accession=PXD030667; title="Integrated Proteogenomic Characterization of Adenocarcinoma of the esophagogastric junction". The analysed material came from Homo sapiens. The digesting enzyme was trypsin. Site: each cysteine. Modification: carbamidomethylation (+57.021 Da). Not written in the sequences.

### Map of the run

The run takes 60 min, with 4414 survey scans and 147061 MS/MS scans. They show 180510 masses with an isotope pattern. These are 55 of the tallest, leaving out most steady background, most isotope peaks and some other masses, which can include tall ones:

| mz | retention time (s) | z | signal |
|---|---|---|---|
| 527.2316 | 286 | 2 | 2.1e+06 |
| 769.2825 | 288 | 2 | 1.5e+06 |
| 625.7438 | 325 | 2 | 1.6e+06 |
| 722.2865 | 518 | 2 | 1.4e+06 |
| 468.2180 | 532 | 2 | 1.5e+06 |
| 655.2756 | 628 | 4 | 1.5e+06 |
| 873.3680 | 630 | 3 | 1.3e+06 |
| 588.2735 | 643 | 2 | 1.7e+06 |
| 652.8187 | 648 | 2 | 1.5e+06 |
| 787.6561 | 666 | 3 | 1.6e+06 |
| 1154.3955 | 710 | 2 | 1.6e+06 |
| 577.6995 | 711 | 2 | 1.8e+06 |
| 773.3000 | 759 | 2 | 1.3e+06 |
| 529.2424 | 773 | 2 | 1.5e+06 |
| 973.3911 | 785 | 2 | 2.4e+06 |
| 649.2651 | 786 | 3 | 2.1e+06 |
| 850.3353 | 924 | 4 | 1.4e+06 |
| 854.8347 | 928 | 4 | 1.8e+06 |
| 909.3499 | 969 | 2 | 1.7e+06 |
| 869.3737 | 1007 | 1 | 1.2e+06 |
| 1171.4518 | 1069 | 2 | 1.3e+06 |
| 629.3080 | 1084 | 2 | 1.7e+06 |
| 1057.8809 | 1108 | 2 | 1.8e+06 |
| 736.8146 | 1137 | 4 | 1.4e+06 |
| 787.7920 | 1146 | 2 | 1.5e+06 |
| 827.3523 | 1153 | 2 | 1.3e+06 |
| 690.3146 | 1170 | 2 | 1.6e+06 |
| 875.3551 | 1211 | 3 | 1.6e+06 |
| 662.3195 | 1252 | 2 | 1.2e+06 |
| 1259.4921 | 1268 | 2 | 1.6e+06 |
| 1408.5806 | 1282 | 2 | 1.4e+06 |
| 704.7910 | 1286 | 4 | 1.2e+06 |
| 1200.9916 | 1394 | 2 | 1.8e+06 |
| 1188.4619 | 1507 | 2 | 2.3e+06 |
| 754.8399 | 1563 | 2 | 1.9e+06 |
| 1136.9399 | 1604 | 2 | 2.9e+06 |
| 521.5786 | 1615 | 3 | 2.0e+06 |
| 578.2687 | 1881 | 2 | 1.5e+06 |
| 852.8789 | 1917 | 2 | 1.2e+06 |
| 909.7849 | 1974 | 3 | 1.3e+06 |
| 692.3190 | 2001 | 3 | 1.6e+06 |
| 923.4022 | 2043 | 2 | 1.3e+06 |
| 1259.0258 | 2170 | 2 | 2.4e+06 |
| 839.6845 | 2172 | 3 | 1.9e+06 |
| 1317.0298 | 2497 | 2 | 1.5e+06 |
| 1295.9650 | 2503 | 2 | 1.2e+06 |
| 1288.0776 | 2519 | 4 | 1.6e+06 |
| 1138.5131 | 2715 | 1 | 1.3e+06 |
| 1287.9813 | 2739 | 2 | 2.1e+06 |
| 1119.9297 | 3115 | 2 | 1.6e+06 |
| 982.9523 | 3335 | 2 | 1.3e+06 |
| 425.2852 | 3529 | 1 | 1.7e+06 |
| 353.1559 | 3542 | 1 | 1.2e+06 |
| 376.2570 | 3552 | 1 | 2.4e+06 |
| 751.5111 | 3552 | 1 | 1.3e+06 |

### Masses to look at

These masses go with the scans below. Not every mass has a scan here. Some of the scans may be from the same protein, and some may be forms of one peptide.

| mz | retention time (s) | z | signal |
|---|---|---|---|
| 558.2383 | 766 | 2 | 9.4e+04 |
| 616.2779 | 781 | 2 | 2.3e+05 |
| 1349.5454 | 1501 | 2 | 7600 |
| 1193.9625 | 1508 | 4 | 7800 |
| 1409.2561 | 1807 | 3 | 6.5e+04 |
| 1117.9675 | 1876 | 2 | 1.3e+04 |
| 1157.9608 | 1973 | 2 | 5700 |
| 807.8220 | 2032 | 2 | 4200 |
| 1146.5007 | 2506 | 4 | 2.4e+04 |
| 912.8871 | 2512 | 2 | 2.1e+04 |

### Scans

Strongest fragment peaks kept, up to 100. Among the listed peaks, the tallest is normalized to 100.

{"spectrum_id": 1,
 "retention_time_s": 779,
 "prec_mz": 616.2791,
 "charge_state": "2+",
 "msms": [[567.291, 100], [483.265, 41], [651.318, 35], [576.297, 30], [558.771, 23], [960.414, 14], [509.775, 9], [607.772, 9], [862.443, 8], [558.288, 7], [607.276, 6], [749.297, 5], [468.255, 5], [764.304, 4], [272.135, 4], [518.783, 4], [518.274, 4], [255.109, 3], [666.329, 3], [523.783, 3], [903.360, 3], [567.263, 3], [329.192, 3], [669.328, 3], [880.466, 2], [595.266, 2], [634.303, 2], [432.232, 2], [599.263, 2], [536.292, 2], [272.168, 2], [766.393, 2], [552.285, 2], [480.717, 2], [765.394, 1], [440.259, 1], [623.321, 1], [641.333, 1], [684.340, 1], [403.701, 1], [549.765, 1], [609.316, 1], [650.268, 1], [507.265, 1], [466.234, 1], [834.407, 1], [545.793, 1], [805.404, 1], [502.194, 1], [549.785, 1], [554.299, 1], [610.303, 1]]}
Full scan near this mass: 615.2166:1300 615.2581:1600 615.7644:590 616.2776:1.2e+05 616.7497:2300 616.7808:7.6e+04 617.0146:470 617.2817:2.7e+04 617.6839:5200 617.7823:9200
Peak annotations: 255.109 (b2-17), 272.135 (b2), 272.168 (y2), 329.192 (y3), 440.259 (a4), 466.234 (y5-17), 468.255 (b4), 480.717 (y10^2), 483.265 (y5), 507.265 (b5-18), 509.775 (y11-98^2), 549.765 (y11-18^2), 552.285 (y6-98), 558.771 (y11^2), 567.291 (precursor-98^2), 607.276 (precursor-18^2), 607.772 (precursor-17^2), 609.316 (y7-98), 650.268 (y6), 651.318 (b7-98), 666.329 (y8-98), 749.297 (b7), 764.304 (y8), 765.394 (y9-98), 805.404 (b9-98), 862.443 (y10-98), 903.360 (b9), 960.414 (y10)
Best match: DRPVGGS[Phospho]PGGPR (99%)

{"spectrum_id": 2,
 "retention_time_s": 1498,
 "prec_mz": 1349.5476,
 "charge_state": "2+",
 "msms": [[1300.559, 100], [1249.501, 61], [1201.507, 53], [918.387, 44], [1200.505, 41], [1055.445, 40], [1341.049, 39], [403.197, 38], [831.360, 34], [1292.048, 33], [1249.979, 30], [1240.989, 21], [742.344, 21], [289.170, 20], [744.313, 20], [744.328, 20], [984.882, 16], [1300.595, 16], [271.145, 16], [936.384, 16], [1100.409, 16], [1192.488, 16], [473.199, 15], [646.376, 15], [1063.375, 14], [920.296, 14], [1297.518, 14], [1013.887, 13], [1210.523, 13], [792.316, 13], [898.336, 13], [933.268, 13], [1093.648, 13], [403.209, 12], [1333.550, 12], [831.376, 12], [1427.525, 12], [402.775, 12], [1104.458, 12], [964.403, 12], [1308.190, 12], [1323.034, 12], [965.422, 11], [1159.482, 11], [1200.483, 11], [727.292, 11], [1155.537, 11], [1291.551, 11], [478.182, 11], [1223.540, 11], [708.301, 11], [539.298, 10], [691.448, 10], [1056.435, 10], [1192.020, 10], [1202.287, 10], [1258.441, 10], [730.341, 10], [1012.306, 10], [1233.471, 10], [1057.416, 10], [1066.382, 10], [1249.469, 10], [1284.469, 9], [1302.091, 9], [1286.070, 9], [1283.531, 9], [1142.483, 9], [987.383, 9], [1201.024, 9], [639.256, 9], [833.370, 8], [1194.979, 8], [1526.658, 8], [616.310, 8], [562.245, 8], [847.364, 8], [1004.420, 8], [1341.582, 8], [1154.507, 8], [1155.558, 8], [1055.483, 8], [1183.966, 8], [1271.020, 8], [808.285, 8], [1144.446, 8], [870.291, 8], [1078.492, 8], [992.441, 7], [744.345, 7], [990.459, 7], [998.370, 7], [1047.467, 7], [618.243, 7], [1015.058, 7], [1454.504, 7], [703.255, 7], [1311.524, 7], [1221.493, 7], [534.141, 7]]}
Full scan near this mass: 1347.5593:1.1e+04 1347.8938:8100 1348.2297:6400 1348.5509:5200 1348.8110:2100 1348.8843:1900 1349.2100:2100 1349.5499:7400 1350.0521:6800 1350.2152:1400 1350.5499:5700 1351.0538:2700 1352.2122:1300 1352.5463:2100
Peak annotations: 403.209 (y5), 473.199 (internal PNSSS), 727.292 (y8-17), 730.341 (b8), 744.328 (y8), 831.360 (y9), 918.387 (y10), 964.403 (y20-98^2), 984.882 (y19^2), 990.459 (b10), 1047.467 (b11), 1055.445 (y11), 1154.507 (y12), 1200.505 (y25-98^2), 1223.540 (y13-98), 1240.989 (y25-17^2), 1249.501 (y25^2), 1297.518 (y26-17^2), 1300.559 (precursor-98^2), 1341.049 (precursor-17^2)
Best match: SIPNSSSGPYGSQDS[Phospho]VHSSPEDGGGGR (80%); or SIPNSSSGPYGS[Phospho]QDSVHSSPEDGGGGR (10%)
Positional isomers that this scan does not fully resolve.

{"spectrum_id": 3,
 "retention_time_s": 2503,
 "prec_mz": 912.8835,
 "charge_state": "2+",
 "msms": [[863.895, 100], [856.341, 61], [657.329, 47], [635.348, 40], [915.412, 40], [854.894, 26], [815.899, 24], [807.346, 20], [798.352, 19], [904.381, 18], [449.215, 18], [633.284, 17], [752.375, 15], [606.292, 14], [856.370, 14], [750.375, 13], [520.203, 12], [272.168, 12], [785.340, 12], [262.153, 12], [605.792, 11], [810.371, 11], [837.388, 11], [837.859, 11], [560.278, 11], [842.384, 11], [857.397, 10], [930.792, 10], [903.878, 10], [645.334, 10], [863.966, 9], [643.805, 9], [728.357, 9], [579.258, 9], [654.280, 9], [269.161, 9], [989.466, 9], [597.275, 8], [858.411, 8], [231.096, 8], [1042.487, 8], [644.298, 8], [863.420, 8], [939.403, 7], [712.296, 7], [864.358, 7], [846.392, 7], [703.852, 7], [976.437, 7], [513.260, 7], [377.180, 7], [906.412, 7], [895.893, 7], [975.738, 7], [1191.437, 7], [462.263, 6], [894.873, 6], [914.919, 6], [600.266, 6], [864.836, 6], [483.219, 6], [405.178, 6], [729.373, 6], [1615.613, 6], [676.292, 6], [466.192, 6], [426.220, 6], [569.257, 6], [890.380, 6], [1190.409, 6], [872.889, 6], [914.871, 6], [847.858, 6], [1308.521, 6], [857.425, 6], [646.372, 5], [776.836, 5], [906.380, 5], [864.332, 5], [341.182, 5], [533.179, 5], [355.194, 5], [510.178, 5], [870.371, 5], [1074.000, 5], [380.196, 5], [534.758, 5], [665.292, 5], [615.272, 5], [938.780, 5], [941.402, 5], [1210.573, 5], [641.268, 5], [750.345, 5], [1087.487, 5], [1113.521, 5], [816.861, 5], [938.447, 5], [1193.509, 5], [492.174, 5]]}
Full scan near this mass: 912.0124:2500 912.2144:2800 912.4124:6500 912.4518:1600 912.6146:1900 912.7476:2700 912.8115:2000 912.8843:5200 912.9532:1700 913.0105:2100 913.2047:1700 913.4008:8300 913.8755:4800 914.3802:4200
Peak annotations: 272.168 (y2), 355.194 (b4), 520.203 (internal PGSYD), 615.272 (b6-18), 633.284 (b6), 635.348 (y5), 750.375 (y6), 807.346 (y15-98^2), 856.341 (y15^2), 863.895 (precursor-98^2), 890.380 (b9-98), 903.878 (precursor-18^2), 904.381 (precursor-18^2 isotope), 1190.409 (b11)
Best match: LPGSYDS[Phospho]TSSDSLYPR (30%); or LPGSYDSTS[Phospho]SDSLYPR (30%); or LPGSYDSTSS[Phospho]DSLYPR (15%); or LPGSYDST[Phospho]SSDSLYPR (10%)
Positional isomers that this scan does not fully resolve.

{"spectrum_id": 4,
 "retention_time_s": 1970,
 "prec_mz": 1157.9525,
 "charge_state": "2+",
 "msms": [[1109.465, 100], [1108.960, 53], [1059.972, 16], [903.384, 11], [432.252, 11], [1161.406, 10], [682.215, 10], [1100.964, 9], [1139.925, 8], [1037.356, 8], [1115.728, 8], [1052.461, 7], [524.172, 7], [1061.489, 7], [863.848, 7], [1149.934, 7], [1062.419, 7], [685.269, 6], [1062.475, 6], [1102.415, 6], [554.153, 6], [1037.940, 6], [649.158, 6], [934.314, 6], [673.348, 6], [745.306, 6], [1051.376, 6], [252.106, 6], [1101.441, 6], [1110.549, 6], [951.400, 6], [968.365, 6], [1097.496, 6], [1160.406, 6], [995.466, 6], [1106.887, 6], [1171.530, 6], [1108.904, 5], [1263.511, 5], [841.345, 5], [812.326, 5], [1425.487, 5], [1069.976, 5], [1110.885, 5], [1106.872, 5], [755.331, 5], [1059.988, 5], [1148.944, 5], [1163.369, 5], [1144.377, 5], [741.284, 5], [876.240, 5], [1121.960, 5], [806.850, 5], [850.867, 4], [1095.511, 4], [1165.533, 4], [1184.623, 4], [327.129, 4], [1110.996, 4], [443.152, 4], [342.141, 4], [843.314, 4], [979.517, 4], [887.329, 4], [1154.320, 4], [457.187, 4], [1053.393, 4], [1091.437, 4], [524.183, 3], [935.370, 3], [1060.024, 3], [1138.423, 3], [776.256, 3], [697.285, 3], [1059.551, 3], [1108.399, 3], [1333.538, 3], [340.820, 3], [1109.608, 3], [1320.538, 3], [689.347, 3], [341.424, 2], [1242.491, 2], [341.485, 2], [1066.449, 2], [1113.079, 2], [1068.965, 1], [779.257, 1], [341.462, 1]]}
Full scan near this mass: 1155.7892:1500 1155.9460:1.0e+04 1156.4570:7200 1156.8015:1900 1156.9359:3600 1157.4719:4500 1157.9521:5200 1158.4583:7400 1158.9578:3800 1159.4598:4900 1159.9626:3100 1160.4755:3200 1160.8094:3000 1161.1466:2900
Peak annotations: 432.252 (y4), 554.153 (b4), 682.215 (b6), 689.347 (y7), 1053.393 (b10), 1095.511 (y10), 1108.960 (precursor-98^2), 1109.465 (precursor-98^2 isotope), 1148.944 (precursor-18^2), 1333.538 (y12)
Best match: RDS[Phospho]DGANSVAS[Phospho]YENEGASGIR (75%); or RDS[Phospho]DGANSVASY[Phospho]ENEGASGIR (5%)
Positional isomers that this scan does not fully resolve.

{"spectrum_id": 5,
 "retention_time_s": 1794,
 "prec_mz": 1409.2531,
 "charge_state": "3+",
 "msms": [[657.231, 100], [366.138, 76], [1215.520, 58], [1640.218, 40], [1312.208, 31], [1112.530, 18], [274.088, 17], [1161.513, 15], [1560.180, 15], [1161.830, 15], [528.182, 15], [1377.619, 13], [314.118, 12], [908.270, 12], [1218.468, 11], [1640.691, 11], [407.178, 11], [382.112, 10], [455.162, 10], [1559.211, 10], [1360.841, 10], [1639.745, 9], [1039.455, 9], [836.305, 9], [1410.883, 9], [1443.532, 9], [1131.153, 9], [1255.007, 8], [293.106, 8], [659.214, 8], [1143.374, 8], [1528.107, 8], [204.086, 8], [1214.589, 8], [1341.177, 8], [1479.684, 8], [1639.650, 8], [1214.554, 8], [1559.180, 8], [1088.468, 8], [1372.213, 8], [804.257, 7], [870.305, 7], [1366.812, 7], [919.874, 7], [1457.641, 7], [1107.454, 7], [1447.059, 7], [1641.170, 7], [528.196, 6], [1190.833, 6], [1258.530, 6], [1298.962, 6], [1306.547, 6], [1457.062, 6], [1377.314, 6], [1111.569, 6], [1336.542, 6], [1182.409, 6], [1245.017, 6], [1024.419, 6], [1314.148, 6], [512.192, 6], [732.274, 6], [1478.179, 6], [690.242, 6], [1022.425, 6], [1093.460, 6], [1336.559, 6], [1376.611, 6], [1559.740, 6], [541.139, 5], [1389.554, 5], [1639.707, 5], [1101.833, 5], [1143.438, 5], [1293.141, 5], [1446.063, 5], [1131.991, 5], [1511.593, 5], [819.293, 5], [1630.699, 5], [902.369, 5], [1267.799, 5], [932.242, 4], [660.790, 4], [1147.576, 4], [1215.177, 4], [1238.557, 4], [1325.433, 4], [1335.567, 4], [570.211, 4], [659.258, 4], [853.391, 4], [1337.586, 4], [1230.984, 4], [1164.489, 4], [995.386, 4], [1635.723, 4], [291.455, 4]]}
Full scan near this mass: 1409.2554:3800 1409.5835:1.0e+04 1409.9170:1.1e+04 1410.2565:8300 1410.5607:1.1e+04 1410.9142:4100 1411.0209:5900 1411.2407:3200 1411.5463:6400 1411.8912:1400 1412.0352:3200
Peak annotations: no ion series assigned
Best match: no peptide assigned

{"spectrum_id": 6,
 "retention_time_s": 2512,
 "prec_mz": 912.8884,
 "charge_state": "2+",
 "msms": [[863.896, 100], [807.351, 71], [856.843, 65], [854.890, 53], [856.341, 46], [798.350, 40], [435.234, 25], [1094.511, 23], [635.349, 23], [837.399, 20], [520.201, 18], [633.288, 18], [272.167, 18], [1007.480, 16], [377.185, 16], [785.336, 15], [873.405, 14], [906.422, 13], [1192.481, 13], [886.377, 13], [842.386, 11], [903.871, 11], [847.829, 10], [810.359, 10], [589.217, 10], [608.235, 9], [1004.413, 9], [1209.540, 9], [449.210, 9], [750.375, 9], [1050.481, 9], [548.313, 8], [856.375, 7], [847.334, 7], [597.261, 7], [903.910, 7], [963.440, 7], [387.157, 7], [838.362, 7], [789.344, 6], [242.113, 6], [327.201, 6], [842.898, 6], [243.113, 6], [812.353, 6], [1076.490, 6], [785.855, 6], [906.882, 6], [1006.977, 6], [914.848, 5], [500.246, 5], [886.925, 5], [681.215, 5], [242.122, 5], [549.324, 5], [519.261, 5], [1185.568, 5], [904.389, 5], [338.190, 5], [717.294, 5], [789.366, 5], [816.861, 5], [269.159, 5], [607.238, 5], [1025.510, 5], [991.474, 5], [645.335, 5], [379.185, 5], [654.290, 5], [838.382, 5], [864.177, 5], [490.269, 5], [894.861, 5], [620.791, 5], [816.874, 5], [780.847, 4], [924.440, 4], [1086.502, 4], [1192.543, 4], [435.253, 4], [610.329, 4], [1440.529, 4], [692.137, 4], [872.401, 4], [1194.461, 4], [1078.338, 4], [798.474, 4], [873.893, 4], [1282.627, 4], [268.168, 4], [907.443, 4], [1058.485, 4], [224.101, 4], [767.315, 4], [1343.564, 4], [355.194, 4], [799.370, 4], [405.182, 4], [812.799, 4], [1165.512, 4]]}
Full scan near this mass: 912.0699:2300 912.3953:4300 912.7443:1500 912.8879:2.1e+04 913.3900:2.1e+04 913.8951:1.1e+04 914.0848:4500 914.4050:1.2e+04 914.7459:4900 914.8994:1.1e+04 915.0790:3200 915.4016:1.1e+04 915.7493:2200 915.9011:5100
Peak annotations: 224.101 (internal PGS-18), 242.113 (internal PGS), 268.168 (b3), 272.167 (y2), 327.201 (a4), 355.194 (b4), 435.234 (y3), 500.246 (b5-18), 520.201 (internal PGSYD), 548.313 (y4), 633.288 (b6), 635.349 (y5), 750.375 (y6), 807.351 (y15-98^2), 837.399 (y7), 847.334 (y15-18^2), 847.829 (y15-17^2), 856.341 (y15^2), 856.843 (y15^2 isotope), 863.896 (precursor-98^2), 903.871 (precursor-18^2), 904.389 (precursor-17^2), 906.422 (y8-98), 1004.413 (y8), 1007.480 (y9-98), 1094.511 (y10-98), 1192.481 (y10), 1209.540 (y11-98)
Best match: LPGSYDSTS[Phospho]SDSLYPR (85%); or LPGSYDST[Phospho]SSDSLYPR (5%)
Positional isomers that this scan does not fully resolve.

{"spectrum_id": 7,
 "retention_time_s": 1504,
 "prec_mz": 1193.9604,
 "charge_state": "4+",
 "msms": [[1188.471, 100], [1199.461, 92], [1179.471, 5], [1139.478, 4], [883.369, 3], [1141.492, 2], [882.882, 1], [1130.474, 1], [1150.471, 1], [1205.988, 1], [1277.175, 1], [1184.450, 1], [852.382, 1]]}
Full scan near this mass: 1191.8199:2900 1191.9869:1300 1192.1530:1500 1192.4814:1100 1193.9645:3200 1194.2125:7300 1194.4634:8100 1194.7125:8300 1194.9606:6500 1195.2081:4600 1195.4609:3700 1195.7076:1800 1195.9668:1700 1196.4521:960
Peak annotations: no ion series assigned
Best match: not identified

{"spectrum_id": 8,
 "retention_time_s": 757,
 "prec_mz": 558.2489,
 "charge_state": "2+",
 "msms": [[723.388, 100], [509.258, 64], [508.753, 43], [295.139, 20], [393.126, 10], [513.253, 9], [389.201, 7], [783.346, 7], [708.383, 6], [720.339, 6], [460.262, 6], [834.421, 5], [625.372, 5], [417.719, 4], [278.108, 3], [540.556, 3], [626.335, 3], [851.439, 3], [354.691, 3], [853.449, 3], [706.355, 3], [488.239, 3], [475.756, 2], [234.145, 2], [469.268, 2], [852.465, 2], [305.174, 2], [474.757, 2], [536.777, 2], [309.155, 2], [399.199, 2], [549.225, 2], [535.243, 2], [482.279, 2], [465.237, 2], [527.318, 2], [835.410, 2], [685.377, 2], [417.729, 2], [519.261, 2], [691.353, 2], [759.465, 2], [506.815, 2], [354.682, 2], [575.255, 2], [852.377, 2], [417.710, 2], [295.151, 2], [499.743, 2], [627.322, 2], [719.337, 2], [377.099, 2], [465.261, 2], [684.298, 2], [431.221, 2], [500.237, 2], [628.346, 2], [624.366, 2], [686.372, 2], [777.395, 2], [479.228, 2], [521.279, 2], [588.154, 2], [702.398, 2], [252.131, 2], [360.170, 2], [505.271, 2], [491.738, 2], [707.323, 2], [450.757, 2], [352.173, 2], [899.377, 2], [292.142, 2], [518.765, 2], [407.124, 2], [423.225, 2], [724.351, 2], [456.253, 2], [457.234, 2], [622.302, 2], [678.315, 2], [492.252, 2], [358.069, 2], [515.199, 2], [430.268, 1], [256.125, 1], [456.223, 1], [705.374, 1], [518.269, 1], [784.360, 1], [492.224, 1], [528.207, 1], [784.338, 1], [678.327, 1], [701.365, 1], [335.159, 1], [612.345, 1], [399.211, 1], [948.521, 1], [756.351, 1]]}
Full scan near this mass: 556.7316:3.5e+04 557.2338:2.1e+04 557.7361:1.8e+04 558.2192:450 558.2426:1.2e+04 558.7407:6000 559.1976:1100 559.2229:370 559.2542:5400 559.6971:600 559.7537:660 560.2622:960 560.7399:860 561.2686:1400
Peak annotations: 295.139 (b3-98), 295.151 (y2-17), 399.211 (y3), 417.710 (y8-17^2), 456.223 (y4), 474.757 (y9^2), 505.271 (b5-98), 509.258 (precursor-98^2), 513.253 (y5), 626.335 (y6), 705.374 (y7-18), 706.355 (b8-98), 723.388 (y7), 834.421 (y8-17), 851.439 (y8)
Best match: S[Phospho]PQPLGGSHR (99%)

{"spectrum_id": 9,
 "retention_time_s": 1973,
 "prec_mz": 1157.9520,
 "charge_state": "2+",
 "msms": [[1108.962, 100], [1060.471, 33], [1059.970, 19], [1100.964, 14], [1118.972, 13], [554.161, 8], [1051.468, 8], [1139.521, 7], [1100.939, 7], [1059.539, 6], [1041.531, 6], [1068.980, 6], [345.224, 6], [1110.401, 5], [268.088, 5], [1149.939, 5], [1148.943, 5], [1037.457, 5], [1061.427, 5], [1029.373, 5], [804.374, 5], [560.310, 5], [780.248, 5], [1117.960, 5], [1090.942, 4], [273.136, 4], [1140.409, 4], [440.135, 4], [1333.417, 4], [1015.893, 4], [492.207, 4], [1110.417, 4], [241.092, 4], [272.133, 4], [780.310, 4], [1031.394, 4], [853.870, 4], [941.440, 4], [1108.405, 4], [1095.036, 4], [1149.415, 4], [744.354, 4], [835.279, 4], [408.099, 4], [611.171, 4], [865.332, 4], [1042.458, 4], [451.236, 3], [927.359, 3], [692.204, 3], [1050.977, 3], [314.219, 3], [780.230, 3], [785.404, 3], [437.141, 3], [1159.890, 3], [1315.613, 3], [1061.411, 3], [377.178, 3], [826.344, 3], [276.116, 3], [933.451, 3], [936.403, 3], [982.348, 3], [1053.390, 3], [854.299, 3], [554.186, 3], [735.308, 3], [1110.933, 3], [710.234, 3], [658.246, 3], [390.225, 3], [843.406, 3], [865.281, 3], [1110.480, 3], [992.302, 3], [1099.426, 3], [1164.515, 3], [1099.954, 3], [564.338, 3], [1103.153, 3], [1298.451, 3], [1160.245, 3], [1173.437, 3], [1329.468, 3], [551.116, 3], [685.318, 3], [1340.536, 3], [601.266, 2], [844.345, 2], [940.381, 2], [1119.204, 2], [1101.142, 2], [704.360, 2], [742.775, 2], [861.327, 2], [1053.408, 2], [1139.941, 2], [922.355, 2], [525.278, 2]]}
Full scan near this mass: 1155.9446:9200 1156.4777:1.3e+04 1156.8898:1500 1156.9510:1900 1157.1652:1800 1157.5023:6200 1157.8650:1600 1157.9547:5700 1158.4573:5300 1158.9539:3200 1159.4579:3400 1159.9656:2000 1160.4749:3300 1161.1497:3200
Peak annotations: 272.133 (b2), 345.224 (y3), 554.161 (b4), 560.310 (y6), 611.171 (b5), 785.404 (y8-18), 844.345 (y16-17^2), 865.281 (b8-18), 982.348 (b9), 1053.408 (b10), 1108.962 (precursor-98^2), 1148.943 (precursor-18^2), 1149.415 (precursor-17^2), 1164.515 (y11-98)
Best match: RDS[Phospho]DGANSVAS[Phospho]YENEGASGIR (50%); or RDS[Phospho]DGANSVASYENEGAS[Phospho]GIR (25%); or RDS[Phospho]DGANSVASY[Phospho]ENEGASGIR (5%)
Positional isomers that this scan does not fully resolve.

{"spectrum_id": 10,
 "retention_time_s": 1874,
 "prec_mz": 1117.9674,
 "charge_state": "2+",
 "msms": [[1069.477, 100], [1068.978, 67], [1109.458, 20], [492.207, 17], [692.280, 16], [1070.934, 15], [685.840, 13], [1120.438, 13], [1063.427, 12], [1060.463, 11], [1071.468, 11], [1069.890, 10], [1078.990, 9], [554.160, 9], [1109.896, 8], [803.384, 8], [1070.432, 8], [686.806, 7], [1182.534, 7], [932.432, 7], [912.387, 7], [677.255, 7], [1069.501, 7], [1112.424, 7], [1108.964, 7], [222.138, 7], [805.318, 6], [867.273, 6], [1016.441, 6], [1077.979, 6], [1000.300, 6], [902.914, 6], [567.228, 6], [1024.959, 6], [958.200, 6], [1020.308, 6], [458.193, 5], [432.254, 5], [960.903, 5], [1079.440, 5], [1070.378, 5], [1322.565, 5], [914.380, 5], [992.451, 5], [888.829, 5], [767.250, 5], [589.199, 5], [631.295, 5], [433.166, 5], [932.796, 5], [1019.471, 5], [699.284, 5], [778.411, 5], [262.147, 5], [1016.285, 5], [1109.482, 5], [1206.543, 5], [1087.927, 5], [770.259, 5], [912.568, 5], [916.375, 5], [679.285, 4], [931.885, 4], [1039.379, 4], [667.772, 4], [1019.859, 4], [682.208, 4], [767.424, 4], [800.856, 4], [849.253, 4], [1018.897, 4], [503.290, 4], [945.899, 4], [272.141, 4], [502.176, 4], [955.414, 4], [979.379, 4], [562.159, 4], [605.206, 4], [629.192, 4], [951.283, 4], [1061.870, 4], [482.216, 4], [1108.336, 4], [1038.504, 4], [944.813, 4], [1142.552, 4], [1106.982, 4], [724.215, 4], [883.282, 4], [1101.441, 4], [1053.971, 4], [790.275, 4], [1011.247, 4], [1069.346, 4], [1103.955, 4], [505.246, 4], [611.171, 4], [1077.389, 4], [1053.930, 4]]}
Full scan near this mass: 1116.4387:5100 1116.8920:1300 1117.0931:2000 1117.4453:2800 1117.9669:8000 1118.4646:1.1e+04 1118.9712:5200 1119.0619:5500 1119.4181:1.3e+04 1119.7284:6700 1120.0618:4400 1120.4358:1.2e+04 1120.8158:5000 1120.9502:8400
Peak annotations: 272.141 (b2), 432.254 (y4), 503.290 (y5), 554.160 (b4), 611.171 (b5), 667.772 (b13-98^2), 682.208 (b6), 803.384 (y8), 883.282 (b8), 932.432 (y9), 955.414 (b10-98), 1068.978 (precursor-98^2), 1069.477 (precursor-98^2 isotope), 1108.964 (precursor-18^2), 1109.458 (precursor-17^2), 1182.534 (y11)
Best match: RDS[Phospho]DGANSVASYENEGASGIR (85%); or RDSDGANS[Phospho]VASYENEGASGIR (10%)
Positional isomers that this scan does not fully resolve.

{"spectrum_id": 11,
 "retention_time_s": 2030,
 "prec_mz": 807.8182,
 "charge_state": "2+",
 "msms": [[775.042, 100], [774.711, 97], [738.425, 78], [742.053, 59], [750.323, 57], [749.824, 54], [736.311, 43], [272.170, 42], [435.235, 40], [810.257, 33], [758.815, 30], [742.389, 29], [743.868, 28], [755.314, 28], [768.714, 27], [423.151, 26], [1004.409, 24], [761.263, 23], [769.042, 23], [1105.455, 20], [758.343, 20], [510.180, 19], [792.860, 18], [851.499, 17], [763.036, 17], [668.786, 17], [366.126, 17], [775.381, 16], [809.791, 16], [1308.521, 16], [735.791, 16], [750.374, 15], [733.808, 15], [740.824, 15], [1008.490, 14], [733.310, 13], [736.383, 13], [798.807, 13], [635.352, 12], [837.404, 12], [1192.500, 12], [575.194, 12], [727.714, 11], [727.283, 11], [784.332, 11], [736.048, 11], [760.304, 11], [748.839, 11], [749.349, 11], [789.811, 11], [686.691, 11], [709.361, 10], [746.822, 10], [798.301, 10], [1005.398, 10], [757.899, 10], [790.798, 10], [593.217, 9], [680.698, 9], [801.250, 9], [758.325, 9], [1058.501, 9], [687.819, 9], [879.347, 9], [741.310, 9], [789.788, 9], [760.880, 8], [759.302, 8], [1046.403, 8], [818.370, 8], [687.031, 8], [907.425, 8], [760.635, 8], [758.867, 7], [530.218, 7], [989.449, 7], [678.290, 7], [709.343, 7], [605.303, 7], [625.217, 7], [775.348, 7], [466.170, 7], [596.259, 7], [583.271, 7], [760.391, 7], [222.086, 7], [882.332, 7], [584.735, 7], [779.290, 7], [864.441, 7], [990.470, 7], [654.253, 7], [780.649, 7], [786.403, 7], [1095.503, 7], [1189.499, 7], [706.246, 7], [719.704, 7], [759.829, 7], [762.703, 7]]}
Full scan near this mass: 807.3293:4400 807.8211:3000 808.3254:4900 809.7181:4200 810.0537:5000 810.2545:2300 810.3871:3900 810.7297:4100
Against scan 6, the neutral mass is about 210.14 Da lighter. The peaks in common include scan 6's y2, y3, y5, y6, y7, y8 and y10. Moved by the same mass: that scan's b6 to 423.151 (b4 here).
Peak annotations: 272.170 (y2), 423.151 (b4), 435.235 (y3), 510.180 (b5), 593.217 (b6-18), 635.352 (y5), 654.253 (y11^2), 727.283 (y12-17^2), 735.791 (y12^2), 750.374 (y6), 798.807 (precursor-18^2), 837.404 (y7), 1004.409 (y8), 1105.455 (y9), 1192.500 (y10)
Best match: GSYDSTS[Phospho]SDSLYPR (90%)

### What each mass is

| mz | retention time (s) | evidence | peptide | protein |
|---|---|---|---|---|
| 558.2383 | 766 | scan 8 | S[Phospho]PQPLGGSHR | LAT |
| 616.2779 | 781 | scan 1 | DRPVGGS[Phospho]PGGPR | ZNRF2 |
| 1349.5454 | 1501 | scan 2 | SIPNSSSGPYGSQDS[Phospho]VHSSPEDGGGGR (site uncertain) | ZNRF2 |
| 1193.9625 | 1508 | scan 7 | not assigned | - |
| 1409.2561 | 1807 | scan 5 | not assigned | - |
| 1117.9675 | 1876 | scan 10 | RDS[Phospho]DGANSVASYENEGASGIR (site uncertain) | LAT |
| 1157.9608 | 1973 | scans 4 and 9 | RDS[Phospho]DGANSVAS[Phospho]YENEGASGIR (uncertain) | LAT, if the peptide is right |
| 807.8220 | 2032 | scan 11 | GSYDSTS[Phospho]SDSLYPR | LAT |
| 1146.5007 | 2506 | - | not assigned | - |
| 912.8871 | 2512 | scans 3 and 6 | LPGSYDSTS[Phospho]SDSLYPR (site uncertain) | LAT |

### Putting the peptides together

- Scans 1 and 2: 2 peptides of E3 ubiquitin-protein ligase ZNRF2 (ZNRF2, Q8NHG8). These scans cover residues 102-140 of its 242 residues.
- Scans 3, 6, 8, 9, 10 and 11: 4 peptides of Linker for activation of T-cells family member 1 (LAT, O43561). These scans cover residues 32-47, 84-93 and 99-119 of its 262 residues. Scan 4 may belong here too.